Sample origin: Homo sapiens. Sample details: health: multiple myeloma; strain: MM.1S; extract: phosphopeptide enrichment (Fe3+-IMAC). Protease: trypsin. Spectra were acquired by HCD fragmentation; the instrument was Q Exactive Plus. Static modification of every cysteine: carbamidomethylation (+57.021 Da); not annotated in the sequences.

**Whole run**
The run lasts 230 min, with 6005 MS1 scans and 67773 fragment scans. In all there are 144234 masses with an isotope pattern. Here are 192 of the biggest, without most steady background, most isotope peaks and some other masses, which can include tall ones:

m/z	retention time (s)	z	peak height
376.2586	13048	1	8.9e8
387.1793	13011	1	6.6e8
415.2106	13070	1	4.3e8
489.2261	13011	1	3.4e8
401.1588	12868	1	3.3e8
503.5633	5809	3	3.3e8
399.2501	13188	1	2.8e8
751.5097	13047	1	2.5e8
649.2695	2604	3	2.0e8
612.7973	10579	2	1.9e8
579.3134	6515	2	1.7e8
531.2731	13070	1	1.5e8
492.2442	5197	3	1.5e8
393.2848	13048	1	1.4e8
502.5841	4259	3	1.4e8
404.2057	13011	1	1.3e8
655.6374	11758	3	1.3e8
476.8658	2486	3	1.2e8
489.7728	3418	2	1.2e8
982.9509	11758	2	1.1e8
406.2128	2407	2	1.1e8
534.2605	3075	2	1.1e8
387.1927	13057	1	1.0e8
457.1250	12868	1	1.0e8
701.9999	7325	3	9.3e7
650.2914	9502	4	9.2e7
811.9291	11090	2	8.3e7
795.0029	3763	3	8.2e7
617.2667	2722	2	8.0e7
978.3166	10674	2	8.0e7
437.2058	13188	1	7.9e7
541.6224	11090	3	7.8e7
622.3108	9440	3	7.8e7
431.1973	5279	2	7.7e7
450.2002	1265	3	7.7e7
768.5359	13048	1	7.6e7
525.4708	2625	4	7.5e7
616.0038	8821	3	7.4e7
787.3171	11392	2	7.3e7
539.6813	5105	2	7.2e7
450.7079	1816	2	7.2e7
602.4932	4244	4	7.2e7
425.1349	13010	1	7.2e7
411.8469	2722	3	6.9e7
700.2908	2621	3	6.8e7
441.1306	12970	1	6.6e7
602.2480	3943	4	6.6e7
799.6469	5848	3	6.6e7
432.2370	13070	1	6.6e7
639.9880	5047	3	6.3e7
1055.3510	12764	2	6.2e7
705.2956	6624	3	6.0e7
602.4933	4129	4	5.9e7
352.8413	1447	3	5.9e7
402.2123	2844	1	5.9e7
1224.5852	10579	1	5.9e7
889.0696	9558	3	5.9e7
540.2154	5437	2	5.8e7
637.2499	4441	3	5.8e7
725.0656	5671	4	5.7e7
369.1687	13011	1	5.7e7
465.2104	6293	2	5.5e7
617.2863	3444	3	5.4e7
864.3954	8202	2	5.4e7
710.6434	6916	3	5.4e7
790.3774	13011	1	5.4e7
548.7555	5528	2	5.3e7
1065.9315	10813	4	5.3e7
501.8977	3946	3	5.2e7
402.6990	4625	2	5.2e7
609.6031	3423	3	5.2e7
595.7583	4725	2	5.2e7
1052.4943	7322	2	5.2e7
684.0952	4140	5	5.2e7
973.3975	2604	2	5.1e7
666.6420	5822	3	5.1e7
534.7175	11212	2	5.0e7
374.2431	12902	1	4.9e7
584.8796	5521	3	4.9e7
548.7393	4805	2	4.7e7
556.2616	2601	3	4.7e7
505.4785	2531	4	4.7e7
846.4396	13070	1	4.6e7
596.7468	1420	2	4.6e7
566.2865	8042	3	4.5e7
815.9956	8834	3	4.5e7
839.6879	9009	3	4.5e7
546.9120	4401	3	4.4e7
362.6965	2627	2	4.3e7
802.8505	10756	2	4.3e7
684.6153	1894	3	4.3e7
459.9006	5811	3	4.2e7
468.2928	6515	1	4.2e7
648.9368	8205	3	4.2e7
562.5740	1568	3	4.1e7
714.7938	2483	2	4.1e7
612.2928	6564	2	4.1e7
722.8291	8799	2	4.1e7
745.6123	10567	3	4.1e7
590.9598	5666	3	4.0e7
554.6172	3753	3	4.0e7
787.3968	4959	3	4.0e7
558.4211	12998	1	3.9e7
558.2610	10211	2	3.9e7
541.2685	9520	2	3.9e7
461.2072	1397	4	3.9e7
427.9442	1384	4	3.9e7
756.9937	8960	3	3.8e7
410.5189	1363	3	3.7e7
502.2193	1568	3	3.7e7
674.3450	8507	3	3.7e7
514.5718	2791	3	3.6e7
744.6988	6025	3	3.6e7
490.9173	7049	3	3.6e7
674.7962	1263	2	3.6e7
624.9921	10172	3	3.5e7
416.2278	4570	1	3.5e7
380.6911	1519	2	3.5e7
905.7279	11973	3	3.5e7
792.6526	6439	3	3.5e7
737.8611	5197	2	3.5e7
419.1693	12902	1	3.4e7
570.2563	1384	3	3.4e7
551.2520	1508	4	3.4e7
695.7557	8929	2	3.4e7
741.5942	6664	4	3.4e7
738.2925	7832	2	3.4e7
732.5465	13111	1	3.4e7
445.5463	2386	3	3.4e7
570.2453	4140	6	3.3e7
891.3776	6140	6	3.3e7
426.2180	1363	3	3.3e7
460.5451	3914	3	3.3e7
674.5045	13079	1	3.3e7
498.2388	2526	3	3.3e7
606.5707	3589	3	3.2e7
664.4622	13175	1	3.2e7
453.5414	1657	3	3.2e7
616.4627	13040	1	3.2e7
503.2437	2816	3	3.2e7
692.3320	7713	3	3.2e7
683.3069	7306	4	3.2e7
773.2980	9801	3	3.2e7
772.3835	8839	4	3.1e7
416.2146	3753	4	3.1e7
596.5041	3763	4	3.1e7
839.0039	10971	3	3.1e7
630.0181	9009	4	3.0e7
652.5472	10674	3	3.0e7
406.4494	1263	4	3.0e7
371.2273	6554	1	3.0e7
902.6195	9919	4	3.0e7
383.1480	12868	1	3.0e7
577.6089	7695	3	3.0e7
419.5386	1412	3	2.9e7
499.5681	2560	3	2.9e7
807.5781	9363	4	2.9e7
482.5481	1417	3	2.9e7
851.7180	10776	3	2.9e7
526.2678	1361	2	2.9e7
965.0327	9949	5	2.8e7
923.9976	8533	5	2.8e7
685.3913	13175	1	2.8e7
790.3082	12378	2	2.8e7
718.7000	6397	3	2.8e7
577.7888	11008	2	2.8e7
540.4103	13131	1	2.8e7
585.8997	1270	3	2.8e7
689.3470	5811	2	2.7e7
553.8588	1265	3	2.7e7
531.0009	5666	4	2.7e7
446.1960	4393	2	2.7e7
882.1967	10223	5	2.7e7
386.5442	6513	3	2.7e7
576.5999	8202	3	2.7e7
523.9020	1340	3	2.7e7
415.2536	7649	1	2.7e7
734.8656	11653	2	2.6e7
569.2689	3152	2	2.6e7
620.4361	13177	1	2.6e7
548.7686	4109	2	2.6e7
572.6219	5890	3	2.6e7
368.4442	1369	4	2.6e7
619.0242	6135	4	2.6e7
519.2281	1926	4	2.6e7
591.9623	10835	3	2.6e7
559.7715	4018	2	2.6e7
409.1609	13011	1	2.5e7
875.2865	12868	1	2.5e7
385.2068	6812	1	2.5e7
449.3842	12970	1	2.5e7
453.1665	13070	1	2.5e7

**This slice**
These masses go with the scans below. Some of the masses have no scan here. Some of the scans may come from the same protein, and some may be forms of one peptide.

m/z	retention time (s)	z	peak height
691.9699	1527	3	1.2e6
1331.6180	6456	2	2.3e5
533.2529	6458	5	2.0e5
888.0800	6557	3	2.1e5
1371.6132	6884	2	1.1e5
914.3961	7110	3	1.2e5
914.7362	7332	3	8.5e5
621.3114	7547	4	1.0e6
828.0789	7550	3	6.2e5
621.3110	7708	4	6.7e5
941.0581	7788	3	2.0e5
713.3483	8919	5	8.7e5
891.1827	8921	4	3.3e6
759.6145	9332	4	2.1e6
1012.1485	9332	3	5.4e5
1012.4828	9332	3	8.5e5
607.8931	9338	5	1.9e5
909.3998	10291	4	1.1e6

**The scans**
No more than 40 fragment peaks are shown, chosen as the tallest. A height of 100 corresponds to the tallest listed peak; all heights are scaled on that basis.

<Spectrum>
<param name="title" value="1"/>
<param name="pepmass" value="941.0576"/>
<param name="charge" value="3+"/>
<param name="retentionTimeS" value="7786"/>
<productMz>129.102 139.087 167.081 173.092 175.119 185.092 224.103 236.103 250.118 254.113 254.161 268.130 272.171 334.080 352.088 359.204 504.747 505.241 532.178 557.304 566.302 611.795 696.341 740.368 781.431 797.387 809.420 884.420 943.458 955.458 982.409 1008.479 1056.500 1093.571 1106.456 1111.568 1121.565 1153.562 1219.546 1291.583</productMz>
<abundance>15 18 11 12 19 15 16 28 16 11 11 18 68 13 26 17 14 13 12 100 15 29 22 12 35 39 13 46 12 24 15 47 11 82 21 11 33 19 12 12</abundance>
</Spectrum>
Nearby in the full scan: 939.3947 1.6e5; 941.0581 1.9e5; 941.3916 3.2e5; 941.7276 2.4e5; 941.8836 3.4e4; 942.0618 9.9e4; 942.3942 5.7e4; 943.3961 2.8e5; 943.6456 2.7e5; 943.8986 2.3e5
Explained peaks: [(167.08, "int. PS-18"), (173.09, "b2"), (175.12, "y1"), (185.09, "int. PS"), (254.16, "y2-18"), (272.17, "y2"), (334.08, "int. PS[Phospho]S-18"), (352.09, "int. PS[Phospho]S"), (359.20, "y3"), (504.75, "b11-98^2+"), (557.30, "y5"), (566.30, "b6-98"), (740.37, "y8-98"), (797.39, "y9-98"), (884.42, "y10-98"), (955.46, "y11-98"), (1008.48, "b11-98"), (1056.50, "y12-98"), (1106.46, "b11"), (1121.57, "b12-98"), (1153.56, "y13-98"), (1219.55, "b12")]
Putative peptide: ATAS[Phospho]PRPSSGNIPS[Phospho]SPTASGGGS[Phospho]PTSPR
Estimated confidence: 0.98
Protein: Bridging integrator 2 (BIN2, Q9UBW5)

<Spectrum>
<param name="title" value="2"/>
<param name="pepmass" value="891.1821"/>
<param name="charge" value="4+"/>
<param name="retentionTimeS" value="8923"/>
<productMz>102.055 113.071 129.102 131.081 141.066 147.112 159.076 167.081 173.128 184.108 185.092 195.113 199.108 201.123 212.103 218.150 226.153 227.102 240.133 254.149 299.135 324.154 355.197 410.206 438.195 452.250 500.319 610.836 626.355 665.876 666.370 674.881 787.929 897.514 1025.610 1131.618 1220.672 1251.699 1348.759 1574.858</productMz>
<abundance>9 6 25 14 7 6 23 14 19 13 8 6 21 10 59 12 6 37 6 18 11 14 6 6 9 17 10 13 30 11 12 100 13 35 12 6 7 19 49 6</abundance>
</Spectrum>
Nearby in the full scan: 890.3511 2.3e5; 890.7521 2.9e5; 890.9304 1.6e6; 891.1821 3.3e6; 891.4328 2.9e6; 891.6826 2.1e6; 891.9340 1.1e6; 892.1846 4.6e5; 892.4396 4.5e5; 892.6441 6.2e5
Explained peaks: [(102.06, "immonium E"), (129.10, "y1-18"), (131.08, "a2"), (141.07, "b2-18"), (147.11, "y1"), (159.08, "b2"), (184.11, "int. PN-28"), (195.11, "int. PP"), (199.11, "int. TP"), (201.12, "y2-17"), (212.10, "int. PN"), (218.15, "y2"), (226.15, "int. KP"), (227.10, "int. PE"), (254.15, "b3-18"), (324.15, "int. PEP"), (355.20, "int. PEK"), (438.20, "int. PNPE"), (452.25, "int. PPEK"), (626.36, "y11^2+"), (665.88, "y12-18^2+"), (666.37, "y12-17^2+"), (674.88, "y12^2+"), (787.93, "y14^2+"), (897.51, "y8"), (1025.61, "y9"), (1251.70, "y11"), (1348.76, "y12"), (1574.86, "y14")]
Putative peptide: ASLGTGTAS[Phospho]PRTSLEVS[Phospho]PNPEPPEKPVRTPEAK as its M+1 isotope
Estimated confidence: 0.40
Runners-up: ASLGTGTASPRTS[Phospho]LEVS[Phospho]PNPEPPEKPVRTPEAK as its M+1 isotope (0.10); ASLGTGTAS[Phospho]PRTS[Phospho]LEVSPNPEPPEKPVRTPEAK as its M+1 isotope (0.10); ASLGTGT[Phospho]ASPRTSLEVS[Phospho]PNPEPPEKPVRTPEAK as its M+1 isotope (0.05); anything else (0.35)
Protein: Bridging integrator 2 (BIN2, Q9UBW5), if the peptide is right

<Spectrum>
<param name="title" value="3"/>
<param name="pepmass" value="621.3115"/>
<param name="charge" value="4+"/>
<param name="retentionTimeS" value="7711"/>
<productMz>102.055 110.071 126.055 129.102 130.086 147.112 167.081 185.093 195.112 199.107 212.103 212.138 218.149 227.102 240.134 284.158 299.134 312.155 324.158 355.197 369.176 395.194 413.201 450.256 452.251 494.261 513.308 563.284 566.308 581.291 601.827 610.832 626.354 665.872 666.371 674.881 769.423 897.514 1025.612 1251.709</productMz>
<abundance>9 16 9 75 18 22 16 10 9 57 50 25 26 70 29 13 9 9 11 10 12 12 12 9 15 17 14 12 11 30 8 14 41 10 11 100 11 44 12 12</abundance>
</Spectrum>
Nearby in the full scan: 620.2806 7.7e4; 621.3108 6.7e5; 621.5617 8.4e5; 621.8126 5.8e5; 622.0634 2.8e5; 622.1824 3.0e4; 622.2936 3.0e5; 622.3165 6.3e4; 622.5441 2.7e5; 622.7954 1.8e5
Explained peaks: [(102.06, "immonium E"), (129.10, "y1-18"), (130.09, "y1-17"), (147.11, "y1"), (218.15, "y2"), (284.16, "b3-98"), (299.13, "int. SPN"), (324.16, "int. PEP"), (355.20, "int. PEK"), (413.20, "b4-98"), (450.26, "y12^3+"), (452.25, "int. PPEK"), (513.31, "y9^2+"), (626.35, "y11^2+"), (665.87, "y12-18^2+"), (666.37, "y12-17^2+"), (674.88, "y12^2+"), (897.51, "y8"), (1025.61, "y9"), (1251.71, "y11")]
Putative peptide: TS[Phospho]LEVSPNPEPPEKPVRTPEAK
Estimated confidence: 0.50
Runners-up: TSLEVS[Phospho]PNPEPPEKPVRTPEAK (0.30); T[Phospho]SLEVSPNPEPPEKPVRTPEAK (0.10)
Protein: Bridging integrator 2 (BIN2, Q9UBW5)

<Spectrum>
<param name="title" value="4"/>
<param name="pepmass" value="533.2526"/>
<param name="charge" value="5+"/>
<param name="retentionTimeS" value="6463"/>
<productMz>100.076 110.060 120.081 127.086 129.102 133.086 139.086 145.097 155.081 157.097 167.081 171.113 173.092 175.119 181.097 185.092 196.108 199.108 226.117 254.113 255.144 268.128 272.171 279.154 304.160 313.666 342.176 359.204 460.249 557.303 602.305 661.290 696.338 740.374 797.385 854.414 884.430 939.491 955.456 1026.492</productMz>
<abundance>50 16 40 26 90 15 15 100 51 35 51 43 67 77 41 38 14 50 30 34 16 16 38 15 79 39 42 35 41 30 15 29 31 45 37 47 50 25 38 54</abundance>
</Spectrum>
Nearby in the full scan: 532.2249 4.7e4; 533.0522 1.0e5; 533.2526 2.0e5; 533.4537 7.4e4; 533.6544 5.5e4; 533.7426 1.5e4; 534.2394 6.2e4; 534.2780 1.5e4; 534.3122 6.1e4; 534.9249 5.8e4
Explained peaks: [(145.10, "a2"), (155.08, "b2-18"), (157.10, "int. SP-28"), (167.08, "int. SP-18"), (171.11, "int. PT-28"), (173.09, "b2"), (175.12, "y1"), (181.10, "int. PT-18"), (185.09, "int. SP"), (199.11, "int. PT"), (226.12, "b3-18"), (255.14, "y2-17"), (272.17, "y2"), (279.15, "y5^2+"), (313.67, "y6-98^2+"), (342.18, "y3-17"), (359.20, "y3"), (460.25, "y4"), (557.30, "y5"), (740.37, "y8-98"), (797.39, "y9-98"), (884.43, "y10-98"), (955.46, "y11-98"), (1026.49, "b11")]
Putative peptide: ATASPRPSSGNIPSSPTASGGGS[Phospho]PTSPR as its M+1 isotope
Estimated confidence: 0.90
Protein: Bridging integrator 2 (BIN2, Q9UBW5)

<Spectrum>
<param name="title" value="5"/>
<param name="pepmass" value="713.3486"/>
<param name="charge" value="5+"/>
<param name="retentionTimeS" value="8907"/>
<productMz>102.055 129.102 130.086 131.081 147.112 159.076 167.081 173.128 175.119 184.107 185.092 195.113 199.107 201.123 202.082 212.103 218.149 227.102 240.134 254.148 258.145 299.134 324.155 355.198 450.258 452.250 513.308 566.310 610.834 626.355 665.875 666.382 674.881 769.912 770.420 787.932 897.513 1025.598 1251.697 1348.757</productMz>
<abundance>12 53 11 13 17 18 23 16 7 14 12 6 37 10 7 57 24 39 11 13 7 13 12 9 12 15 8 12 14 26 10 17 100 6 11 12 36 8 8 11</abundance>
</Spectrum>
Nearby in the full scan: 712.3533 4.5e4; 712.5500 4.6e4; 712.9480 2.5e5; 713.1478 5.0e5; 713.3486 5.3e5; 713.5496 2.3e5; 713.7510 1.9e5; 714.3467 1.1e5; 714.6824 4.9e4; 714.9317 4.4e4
Explained peaks: [(102.06, "immonium E"), (129.10, "y1-18"), (130.09, "y1-17"), (131.08, "a2"), (147.11, "y1"), (159.08, "b2"), (184.11, "int. PN-28"), (195.11, "int. PP"), (199.11, "int. TP"), (201.12, "y2-17"), (212.10, "int. PN"), (218.15, "y2"), (227.10, "int. PE"), (240.13, "int. EK-18"), (254.15, "b3-18"), (258.15, "int. EK"), (324.16, "int. PEP"), (355.20, "int. PEK"), (450.26, "y12^3+"), (452.25, "int. PPEK"), (513.31, "y9^2+"), (626.36, "y11^2+"), (665.88, "y12-18^2+"), (666.38, "y12-18^2+ 13C"), (674.88, "y12^2+"), (787.93, "y14^2+"), (897.51, "y8"), (1025.60, "y9"), (1251.70, "y11"), (1348.76, "y12")]
Putative peptide: ASLGTGTAS[Phospho]PRTSLEVS[Phospho]PNPEPPEKPVRTPEAK as its M+2 isotope
Estimated confidence: 0.40
Runners-up: ASLGTGTASPRTS[Phospho]LEVS[Phospho]PNPEPPEKPVRTPEAK as its M+2 isotope (0.10); ASLGTGTAS[Phospho]PRTS[Phospho]LEVSPNPEPPEKPVRTPEAK as its M+2 isotope (0.10); ASLGTGT[Phospho]ASPRTSLEVS[Phospho]PNPEPPEKPVRTPEAK as its M+2 isotope (0.05); anything else (0.35)
Protein: Bridging integrator 2 (BIN2, Q9UBW5), if the peptide is right

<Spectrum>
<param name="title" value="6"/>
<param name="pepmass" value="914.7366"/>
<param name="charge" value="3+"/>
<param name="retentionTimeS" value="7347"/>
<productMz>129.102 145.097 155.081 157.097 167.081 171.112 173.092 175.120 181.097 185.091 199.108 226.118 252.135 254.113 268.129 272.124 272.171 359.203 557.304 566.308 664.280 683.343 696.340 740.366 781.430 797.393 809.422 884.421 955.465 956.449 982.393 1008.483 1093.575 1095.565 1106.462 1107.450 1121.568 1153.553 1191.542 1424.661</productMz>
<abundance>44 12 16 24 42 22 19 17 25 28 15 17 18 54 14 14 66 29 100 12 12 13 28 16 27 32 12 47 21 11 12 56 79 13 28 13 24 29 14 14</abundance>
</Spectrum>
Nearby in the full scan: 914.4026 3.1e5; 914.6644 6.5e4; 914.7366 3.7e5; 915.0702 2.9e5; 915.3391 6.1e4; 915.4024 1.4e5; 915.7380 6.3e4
Explained peaks: [(145.10, "a2"), (155.08, "b2-18"), (157.10, "int. PS-28"), (167.08, "int. PS-18"), (171.11, "int. PT-28"), (173.09, "b2"), (175.12, "y1"), (181.10, "int. PT-18"), (185.09, "int. PS"), (199.11, "int. PT"), (226.12, "b3-18"), (254.11, "int. PSS-18"), (272.12, "int. PSS"), (272.17, "y2"), (359.20, "y3"), (557.30, "y5"), (566.31, "b6-98"), (664.28, "b6"), (683.34, "y7-98"), (740.37, "y8-98"), (797.39, "y9-98"), (884.42, "y10-98"), (955.47, "y11-98"), (982.39, "y10"), (1008.48, "b11-98"), (1106.46, "b11"), (1121.57, "b12-98"), (1153.55, "y13-98")]
Putative peptide: ATAS[Phospho]PRPSSGNIPSSPTASGGGS[Phospho]PTSPR as its M+1 isotope
Estimated confidence: 0.95
Protein: Bridging integrator 2 (BIN2, Q9UBW5)

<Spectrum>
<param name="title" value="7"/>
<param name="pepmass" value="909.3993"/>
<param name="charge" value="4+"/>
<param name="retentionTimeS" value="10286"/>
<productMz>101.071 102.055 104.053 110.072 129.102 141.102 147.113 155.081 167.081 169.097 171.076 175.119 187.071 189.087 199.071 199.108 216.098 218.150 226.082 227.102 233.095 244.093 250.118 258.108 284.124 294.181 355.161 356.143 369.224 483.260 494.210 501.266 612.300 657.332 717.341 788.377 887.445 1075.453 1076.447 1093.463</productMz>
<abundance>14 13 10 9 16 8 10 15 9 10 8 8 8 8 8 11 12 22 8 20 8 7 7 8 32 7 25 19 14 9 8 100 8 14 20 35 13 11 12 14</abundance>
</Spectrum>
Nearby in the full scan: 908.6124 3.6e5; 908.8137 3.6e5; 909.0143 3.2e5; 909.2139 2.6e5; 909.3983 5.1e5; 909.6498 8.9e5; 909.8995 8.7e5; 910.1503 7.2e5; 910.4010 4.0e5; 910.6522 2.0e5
Explained peaks: [(101.07, "immonium Q"), (102.06, "a1"), (104.05, "immonium M"), (110.07, "immonium H"), (129.10, "y1-18"), (147.11, "y1"), (155.08, "int. PG"), (171.08, "int. TS-18"), (187.07, "int. GE"), (189.09, "int. TS"), (199.11, "int. PT"), (216.10, "a2"), (218.15, "y2"), (226.08, "b2-18"), (227.10, "int. PE"), (233.10, "int. MT"), (244.09, "b2"), (258.11, "int. GEA"), (284.12, "int. EPG"), (355.16, "int. PGEA"), (356.14, "int. PEE"), (483.26, "y5-18"), (494.21, "int. HNQN"), (501.27, "y5"), (612.30, "y6-18"), (717.34, "y7"), (788.38, "y8"), (887.45, "y9"), (1075.45, "b9-18"), (1076.45, "b9-17"), (1093.46, "b9")]
Putative peptide: ENENIHNQNPEELCTS[Phospho]PTLMTSQVASEPGEAK
Estimated confidence: 0.55
Runners-up: ENENIHNQNPEELCTSPTLMTS[Phospho]QVASEPGEAK (0.10); ENENIHNQNPEELCTSPTLMT[Phospho]SQVASEPGEAK (0.10); ENENIHNQNPEELCT[Phospho]SPTLMTSQVASEPGEAK (0.05); anything else (0.20)
Protein: Bridging integrator 2 (BIN2, Q9UBW5), if the peptide is right

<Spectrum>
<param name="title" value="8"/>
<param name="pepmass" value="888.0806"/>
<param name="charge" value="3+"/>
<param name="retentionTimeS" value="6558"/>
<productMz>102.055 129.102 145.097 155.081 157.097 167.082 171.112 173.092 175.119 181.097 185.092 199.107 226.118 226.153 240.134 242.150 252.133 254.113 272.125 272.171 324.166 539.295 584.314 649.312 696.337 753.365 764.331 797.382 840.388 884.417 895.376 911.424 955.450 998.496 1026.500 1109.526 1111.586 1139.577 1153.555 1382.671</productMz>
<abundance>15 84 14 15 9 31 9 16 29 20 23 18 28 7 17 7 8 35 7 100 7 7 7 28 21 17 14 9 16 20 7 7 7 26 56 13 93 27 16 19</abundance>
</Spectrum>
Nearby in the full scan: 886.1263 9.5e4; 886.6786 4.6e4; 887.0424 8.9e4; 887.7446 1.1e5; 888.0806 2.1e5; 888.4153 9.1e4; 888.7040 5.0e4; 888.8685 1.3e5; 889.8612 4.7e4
Explained peaks: [(145.10, "a2"), (155.08, "b2-18"), (173.09, "b2"), (175.12, "y1"), (226.12, "b3-18"), (254.11, "int. PSS-18"), (272.13, "int. PSS"), (272.17, "y2"), (539.30, "y5-98"), (584.31, "b6"), (797.38, "y9-98"), (884.42, "y10-98"), (955.45, "y11-98"), (998.50, "a11"), (1026.50, "b11"), (1111.59, "a12"), (1139.58, "b12"), (1153.56, "y13-98")]
Putative peptide: ATASPRPSSGNIPSSPTASGGGSPTS[Phospho]PR as its M+1 isotope
Estimated confidence: 0.75
Runners-up: ATASPRPSSGNIPSSPTASGGGS[Phospho]PTSPR as its M+1 isotope (0.10); anything else (0.15)
Protein: Bridging integrator 2 (BIN2, Q9UBW5)

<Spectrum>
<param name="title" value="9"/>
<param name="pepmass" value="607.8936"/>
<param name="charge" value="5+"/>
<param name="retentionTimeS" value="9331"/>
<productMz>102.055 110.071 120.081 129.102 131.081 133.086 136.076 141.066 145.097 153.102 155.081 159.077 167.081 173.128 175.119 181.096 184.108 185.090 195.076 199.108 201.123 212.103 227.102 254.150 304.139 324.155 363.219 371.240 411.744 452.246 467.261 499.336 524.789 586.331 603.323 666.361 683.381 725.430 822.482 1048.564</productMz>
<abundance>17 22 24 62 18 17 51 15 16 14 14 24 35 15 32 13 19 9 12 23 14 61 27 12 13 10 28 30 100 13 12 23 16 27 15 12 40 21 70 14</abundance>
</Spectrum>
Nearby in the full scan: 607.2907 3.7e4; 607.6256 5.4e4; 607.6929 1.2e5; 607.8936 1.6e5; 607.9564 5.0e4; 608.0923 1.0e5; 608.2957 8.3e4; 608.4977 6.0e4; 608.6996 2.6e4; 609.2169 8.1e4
Explained peaks: [(102.06, "immonium E"), (131.08, "a2"), (141.07, "b2-18"), (159.08, "b2"), (173.13, "int. SL-28"), (175.12, "y1"), (184.11, "int. PN-28"), (199.11, "int. PE-28"), (201.12, "int. SL"), (212.10, "int. PN"), (227.10, "int. PE"), (254.15, "b3-18"), (324.16, "int. PEP"), (363.22, "y6^2+"), (371.24, "y3"), (411.74, "y7^2+"), (452.25, "int. PPEK"), (467.26, "y8-18^2+"), (499.34, "y4"), (524.79, "y9^2+"), (725.43, "y6"), (822.48, "y7")]
Putative peptide: ASLGTGTAS[Phospho]PRTSLEVS[Phospho]PNPEPPEKPVR as its M+1 isotope
Estimated confidence: 0.40
Runners-up: ASLGTGT[Phospho]ASPRTSLEVS[Phospho]PNPEPPEKPVR as its M+1 isotope (0.10); ASLGTGTASPRTS[Phospho]LEVS[Phospho]PNPEPPEKPVR as its M+1 isotope (0.05); ASLGT[Phospho]GTASPRTSLEVS[Phospho]PNPEPPEKPVR as its M+1 isotope (0.05); anything else (0.40)
Protein: Bridging integrator 2 (BIN2, Q9UBW5), if the peptide is right

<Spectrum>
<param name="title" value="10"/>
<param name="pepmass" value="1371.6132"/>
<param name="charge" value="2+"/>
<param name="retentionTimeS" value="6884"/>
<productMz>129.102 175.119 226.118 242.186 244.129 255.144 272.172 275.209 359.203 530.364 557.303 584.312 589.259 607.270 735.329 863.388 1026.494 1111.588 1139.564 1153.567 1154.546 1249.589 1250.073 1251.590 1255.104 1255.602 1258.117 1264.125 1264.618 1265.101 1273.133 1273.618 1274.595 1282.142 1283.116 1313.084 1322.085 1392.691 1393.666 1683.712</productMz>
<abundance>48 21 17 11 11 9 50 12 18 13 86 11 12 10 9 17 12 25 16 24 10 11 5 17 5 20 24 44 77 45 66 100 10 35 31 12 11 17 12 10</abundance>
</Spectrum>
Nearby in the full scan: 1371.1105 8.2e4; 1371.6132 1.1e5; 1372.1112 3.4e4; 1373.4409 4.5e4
Explained peaks: [(175.12, "y1"), (226.12, "b3-18"), (244.13, "b3"), (255.14, "y2-17"), (272.17, "y2"), (359.20, "y3"), (557.30, "y5"), (584.31, "b6"), (1026.49, "b11"), (1153.57, "y13-98"), (1392.69, "b15-98")]
Putative peptide: ATASPRPSSGNIPSS[Phospho]PTASGGGS[Phospho]PTSPR as its M+1 isotope
Estimated confidence: 0.65
Runners-up: ATASPRPSSGNIPS[Phospho]SPTASGGGS[Phospho]PTSPR as its M+1 isotope (0.10); ATASPRPSSGNIPSS[Phospho]PTAS[Phospho]GGGSPTSPR as its M+1 isotope (0.05); anything else (0.20)
Protein: Bridging integrator 2 (BIN2, Q9UBW5), if the peptide is right

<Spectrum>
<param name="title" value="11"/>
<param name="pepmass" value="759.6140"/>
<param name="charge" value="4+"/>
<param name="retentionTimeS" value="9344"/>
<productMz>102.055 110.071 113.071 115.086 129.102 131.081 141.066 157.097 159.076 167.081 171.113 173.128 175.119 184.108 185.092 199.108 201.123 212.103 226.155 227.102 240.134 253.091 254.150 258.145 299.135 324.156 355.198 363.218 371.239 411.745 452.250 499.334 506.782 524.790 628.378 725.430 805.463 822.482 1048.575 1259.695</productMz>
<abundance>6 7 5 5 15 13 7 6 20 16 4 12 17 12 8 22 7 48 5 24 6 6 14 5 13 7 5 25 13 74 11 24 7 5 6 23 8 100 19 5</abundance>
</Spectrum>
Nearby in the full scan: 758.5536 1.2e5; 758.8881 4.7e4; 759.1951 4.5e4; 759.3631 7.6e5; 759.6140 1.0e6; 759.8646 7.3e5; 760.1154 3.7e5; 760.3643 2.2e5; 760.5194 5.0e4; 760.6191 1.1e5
Explained peaks: [(102.06, "immonium E"), (131.08, "a2"), (141.07, "b2-18"), (159.08, "b2"), (171.11, "int. LG"), (173.13, "int. SL-28"), (175.12, "y1"), (184.11, "int. PN-28"), (199.11, "int. PE-28"), (201.12, "int. SL"), (212.10, "int. PN"), (226.16, "int. KP"), (227.10, "int. PE"), (240.13, "int. EK-18"), (254.15, "b3-18"), (258.15, "int. EK"), (324.16, "int. PEP"), (355.20, "int. PEK"), (363.22, "y6^2+"), (371.24, "y3"), (411.75, "y7^2+"), (452.25, "int. PPEK"), (499.33, "y4"), (524.79, "y9^2+"), (628.38, "y5"), (725.43, "y6"), (805.46, "y7-17"), (822.48, "y7"), (1048.58, "y9")]
Putative peptide: ASLGTGTAS[Phospho]PRTSLEVS[Phospho]PNPEPPEKPVR as its M+1 isotope
Estimated confidence: 0.45
Runners-up: ASLGTGT[Phospho]ASPRTSLEVS[Phospho]PNPEPPEKPVR as its M+1 isotope (0.10); ASLGTGTASPRTS[Phospho]LEVS[Phospho]PNPEPPEKPVR as its M+1 isotope (0.10); ASLGT[Phospho]GTASPRTSLEVS[Phospho]PNPEPPEKPVR as its M+1 isotope (0.05); anything else (0.30)
Protein: Bridging integrator 2 (BIN2, Q9UBW5), if the peptide is right

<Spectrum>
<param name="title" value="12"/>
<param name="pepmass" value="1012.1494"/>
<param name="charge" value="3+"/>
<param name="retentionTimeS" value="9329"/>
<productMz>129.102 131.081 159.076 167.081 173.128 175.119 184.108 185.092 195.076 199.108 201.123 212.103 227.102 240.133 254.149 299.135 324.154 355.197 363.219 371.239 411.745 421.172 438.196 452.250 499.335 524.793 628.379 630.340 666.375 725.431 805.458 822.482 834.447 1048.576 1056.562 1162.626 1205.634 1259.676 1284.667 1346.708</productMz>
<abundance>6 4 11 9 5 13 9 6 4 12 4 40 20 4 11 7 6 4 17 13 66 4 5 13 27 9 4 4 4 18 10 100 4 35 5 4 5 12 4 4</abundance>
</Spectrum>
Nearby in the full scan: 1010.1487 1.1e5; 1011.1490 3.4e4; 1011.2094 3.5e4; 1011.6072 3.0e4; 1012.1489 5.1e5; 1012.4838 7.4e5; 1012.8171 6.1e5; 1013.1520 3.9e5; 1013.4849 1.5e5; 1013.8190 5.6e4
Explained peaks: [(131.08, "a2"), (159.08, "b2"), (167.08, "int. SP-18"), (173.13, "int. SL-28"), (175.12, "y1"), (184.11, "int. PN-28"), (185.09, "int. SP"), (199.11, "int. PE-28"), (201.12, "int. SL"), (212.10, "int. PN"), (227.10, "int. PE"), (254.15, "b3-18"), (299.14, "int. SPN"), (324.15, "int. PEP"), (355.20, "int. PEK"), (363.22, "y6^2+"), (371.24, "y3"), (411.75, "y7^2+"), (438.20, "int. PNPE"), (452.25, "int. PPEK"), (499.34, "y4"), (524.79, "y9^2+"), (628.38, "y5"), (630.34, "y11^2+"), (725.43, "y6"), (805.46, "y7-17"), (822.48, "y7"), (1048.58, "y9"), (1162.63, "y10"), (1259.68, "y11"), (1346.71, "y12")]
Putative peptide: ASLGTGTAS[Phospho]PRTS[Phospho]LEVSPNPEPPEKPVR
Estimated confidence: 0.15
Runners-up: ASLGT[Phospho]GTAS[Phospho]PRTSLEVSPNPEPPEKPVR (0.15); ASLGTGT[Phospho]AS[Phospho]PRTSLEVSPNPEPPEKPVR (0.10); ASLGTGTAS[Phospho]PRT[Phospho]SLEVSPNPEPPEKPVR (0.05); anything else (0.55)
Protein: Bridging integrator 2 (BIN2, Q9UBW5), if the peptide is right

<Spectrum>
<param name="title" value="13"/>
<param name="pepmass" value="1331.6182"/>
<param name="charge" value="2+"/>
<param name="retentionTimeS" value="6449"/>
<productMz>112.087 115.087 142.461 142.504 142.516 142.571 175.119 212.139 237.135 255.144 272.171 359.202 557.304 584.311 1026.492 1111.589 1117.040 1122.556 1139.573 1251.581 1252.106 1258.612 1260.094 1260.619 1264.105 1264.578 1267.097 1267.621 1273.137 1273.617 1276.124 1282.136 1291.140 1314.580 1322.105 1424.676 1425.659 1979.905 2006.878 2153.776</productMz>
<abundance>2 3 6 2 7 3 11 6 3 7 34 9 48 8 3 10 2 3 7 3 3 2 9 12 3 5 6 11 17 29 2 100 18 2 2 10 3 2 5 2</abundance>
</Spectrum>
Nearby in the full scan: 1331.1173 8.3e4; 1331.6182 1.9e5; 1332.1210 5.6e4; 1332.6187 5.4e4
Explained peaks: [(112.09, "immonium R-17"), (175.12, "y1"), (255.14, "y2-17"), (272.17, "y2"), (359.20, "y3"), (557.30, "y5"), (584.31, "b6"), (1026.49, "b11"), (1117.04, "y24-98^2+"), (1122.56, "b12-17"), (1139.57, "b12"), (1282.14, "p-98^2+"), (1322.11, "p-18^2+"), (1424.68, "y16-98"), (1979.91, "y22-98")]
Putative peptide: ATASPRPSSGNIPSSPTASGGGS[Phospho]PTSPR as its M+1 isotope
Estimated confidence: 0.45
Runners-up: ATASPRPSSGNIPS[Phospho]SPTASGGGSPTSPR as its M+1 isotope (0.30); ATASPRPSSGNIPSS[Phospho]PTASGGGSPTSPR as its M+1 isotope (0.10); anything else (0.15)
Protein: Bridging integrator 2 (BIN2, Q9UBW5), if the peptide is right

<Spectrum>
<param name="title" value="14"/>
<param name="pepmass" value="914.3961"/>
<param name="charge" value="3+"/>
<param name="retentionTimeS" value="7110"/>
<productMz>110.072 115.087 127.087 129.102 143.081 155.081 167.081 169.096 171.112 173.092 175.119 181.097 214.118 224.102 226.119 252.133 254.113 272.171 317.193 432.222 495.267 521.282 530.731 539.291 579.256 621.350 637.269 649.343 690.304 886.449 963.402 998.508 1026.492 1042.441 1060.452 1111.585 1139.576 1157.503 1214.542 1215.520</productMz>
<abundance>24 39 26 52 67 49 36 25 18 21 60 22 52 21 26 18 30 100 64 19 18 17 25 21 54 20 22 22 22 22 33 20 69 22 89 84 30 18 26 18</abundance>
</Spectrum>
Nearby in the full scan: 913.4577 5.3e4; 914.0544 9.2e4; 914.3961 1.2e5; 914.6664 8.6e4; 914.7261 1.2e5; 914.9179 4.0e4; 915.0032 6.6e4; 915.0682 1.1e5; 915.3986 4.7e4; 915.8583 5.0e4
Explained peaks: [(155.08, "b2-18"), (173.09, "b2"), (175.12, "y1"), (226.12, "b3-18"), (272.17, "y2"), (539.29, "y5-98"), (637.27, "y5"), (1026.49, "b11"), (1111.59, "a12"), (1139.58, "b12"), (1157.50, "y23^2+")]
Putative peptide: ATASPRPSSGNIPSSPTAS[Phospho]GGGSPTS[Phospho]PR
Estimated confidence: 0.35
Runners-up: ATASPRPSSGNIPSSPTASGGGS[Phospho]PTS[Phospho]PR (0.30); ATASPRPSSGNIPSS[Phospho]PTASGGGSPTS[Phospho]PR (0.10); ATASPRPSSGNIPSSPT[Phospho]ASGGGSPTS[Phospho]PR (0.05); anything else (0.20)
Protein: Bridging integrator 2 (BIN2, Q9UBW5), if the peptide is right
Likely also present: AAAAGLGHPAS[Phospho]PGGSEDGPPGSEEEDAAR, charge 3, m/z 914.05; its peaks: b2 143.08, b3 214.12, y3 317.19, y4 432.22, b8 649.34, y6 690.30, y9 963.40, y10 1060.45

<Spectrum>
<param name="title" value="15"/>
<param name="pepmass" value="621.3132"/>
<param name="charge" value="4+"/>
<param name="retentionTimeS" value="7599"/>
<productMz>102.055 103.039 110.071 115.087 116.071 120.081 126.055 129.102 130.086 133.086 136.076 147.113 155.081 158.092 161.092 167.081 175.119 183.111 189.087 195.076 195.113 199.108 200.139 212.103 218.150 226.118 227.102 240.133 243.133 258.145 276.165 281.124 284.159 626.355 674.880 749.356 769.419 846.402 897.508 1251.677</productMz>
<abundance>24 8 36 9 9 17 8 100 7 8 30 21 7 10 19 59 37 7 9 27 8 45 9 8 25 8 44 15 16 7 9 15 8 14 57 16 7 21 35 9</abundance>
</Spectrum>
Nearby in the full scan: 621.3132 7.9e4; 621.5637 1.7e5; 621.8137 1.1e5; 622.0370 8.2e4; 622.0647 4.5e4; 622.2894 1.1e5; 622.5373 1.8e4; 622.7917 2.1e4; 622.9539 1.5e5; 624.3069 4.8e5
Explained peaks: [(102.06, "immonium E"), (129.10, "y1-18"), (130.09, "y1-17"), (147.11, "y1"), (161.09, "a2"), (189.09, "b2"), (200.14, "y2-18"), (218.15, "y2"), (284.16, "b3-18"), (626.36, "y11^2+"), (674.88, "y12^2+"), (897.51, "y8")]
Putative peptide: TSLEVS[Phospho]PNPEPPEKPVRTPEAK
Estimated confidence: 0.85
Runners-up: anything else (0.15)
Protein: Bridging integrator 2 (BIN2, Q9UBW5)

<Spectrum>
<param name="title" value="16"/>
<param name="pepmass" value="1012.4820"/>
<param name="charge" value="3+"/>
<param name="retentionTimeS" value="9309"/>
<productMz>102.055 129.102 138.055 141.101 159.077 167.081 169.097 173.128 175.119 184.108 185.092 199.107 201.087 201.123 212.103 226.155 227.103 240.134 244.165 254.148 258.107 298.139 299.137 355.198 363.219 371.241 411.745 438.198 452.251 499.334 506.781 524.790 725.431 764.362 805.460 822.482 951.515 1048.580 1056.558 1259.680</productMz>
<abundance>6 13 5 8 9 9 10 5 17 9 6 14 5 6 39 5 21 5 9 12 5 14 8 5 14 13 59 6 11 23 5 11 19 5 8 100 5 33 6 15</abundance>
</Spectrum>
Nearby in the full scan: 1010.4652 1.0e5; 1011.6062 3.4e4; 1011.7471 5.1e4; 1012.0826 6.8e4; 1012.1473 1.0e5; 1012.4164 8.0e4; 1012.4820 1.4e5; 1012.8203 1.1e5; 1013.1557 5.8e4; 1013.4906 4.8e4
Explained peaks: [(102.06, "immonium E"), (159.08, "b2"), (173.13, "int. SL-28"), (175.12, "y1"), (184.11, "int. PN-28"), (199.11, "int. PE-28"), (201.12, "int. SL"), (212.10, "int. PN"), (226.16, "int. KP"), (227.10, "int. PE"), (244.17, "a3"), (254.15, "b3-18"), (355.20, "int. PEK"), (363.22, "y6^2+"), (371.24, "y3"), (411.75, "y7^2+"), (438.20, "int. PNPE"), (452.25, "int. PPEK"), (499.33, "y4"), (524.79, "y9^2+"), (725.43, "y6"), (805.46, "y7-17"), (822.48, "y7"), (951.52, "y8"), (1048.58, "y9"), (1259.68, "y11")]
Putative peptide: ASLGTGTAS[Phospho]PRTSLEVS[Phospho]PNPEPPEKPVR as its M+1 isotope
Estimated confidence: 0.35
Runners-up: ASLGTGT[Phospho]ASPRTSLEVS[Phospho]PNPEPPEKPVR as its M+1 isotope (0.10); ASLGTGTASPRTS[Phospho]LEVS[Phospho]PNPEPPEKPVR as its M+1 isotope (0.10); ASLGT[Phospho]GTASPRTSLEVS[Phospho]PNPEPPEKPVR as its M+1 isotope (0.05); anything else (0.40)
Protein: Bridging integrator 2 (BIN2, Q9UBW5), if the peptide is right

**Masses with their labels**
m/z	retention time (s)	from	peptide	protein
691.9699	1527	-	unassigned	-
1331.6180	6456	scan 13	ATASPRPSSGNIPSSPTASGGGS[Phospho]PTSPR as its M+1 isotope (only a guess)	BIN2, if the peptide is right
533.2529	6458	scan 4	ATASPRPSSGNIPSSPTASGGGS[Phospho]PTSPR as its M+1 isotope	BIN2
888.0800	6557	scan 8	ATASPRPSSGNIPSSPTASGGGSPTS[Phospho]PR as its M+1 isotope (site uncertain)	BIN2
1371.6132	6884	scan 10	ATASPRPSSGNIPSS[Phospho]PTASGGGS[Phospho]PTSPR as its M+1 isotope (uncertain)	BIN2, if the peptide is right
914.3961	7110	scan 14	ATASPRPSSGNIPSSPTAS[Phospho]GGGSPTS[Phospho]PR (only a guess)	BIN2, if the peptide is right
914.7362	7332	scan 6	ATAS[Phospho]PRPSSGNIPSSPTASGGGS[Phospho]PTSPR as its M+1 isotope	BIN2
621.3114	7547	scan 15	TSLEVS[Phospho]PNPEPPEKPVRTPEAK	BIN2
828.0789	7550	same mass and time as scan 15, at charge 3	TSLEVS[Phospho]PNPEPPEKPVRTPEAK	BIN2
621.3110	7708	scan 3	TS[Phospho]LEVSPNPEPPEKPVRTPEAK (site uncertain)	BIN2
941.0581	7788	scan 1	ATAS[Phospho]PRPSSGNIPS[Phospho]SPTASGGGS[Phospho]PTSPR	BIN2
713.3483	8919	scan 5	ASLGTGTAS[Phospho]PRTSLEVS[Phospho]PNPEPPEKPVRTPEAK as its M+2 isotope (only a guess)	BIN2, if the peptide is right
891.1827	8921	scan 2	ASLGTGTAS[Phospho]PRTSLEVS[Phospho]PNPEPPEKPVRTPEAK as its M+1 isotope (only a guess)	BIN2, if the peptide is right
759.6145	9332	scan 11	ASLGTGTAS[Phospho]PRTSLEVS[Phospho]PNPEPPEKPVR as its M+1 isotope (only a guess)	BIN2, if the peptide is right
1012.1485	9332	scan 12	ASLGTGTAS[Phospho]PRTS[Phospho]LEVSPNPEPPEKPVR (only a guess)	BIN2, if the peptide is right
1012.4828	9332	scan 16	ASLGTGTAS[Phospho]PRTSLEVS[Phospho]PNPEPPEKPVR as its M+1 isotope (only a guess)	BIN2, if the peptide is right
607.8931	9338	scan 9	ASLGTGTAS[Phospho]PRTSLEVS[Phospho]PNPEPPEKPVR as its M+1 isotope (only a guess)	BIN2, if the peptide is right
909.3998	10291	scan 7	ENENIHNQNPEELCTS[Phospho]PTLMTSQVASEPGEAK (uncertain)	BIN2, if the peptide is right

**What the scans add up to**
- Scans 1, 3, 4, 6, 8 and 15: 2 peptides of Bridging integrator 2 (BIN2, Q9UBW5). These scans cover residues 422-449 and 461-482 of its 565 residues. Scans 2, 5, 7, 9, 10, 11, 12, 13, 14 and 16 may belong here too.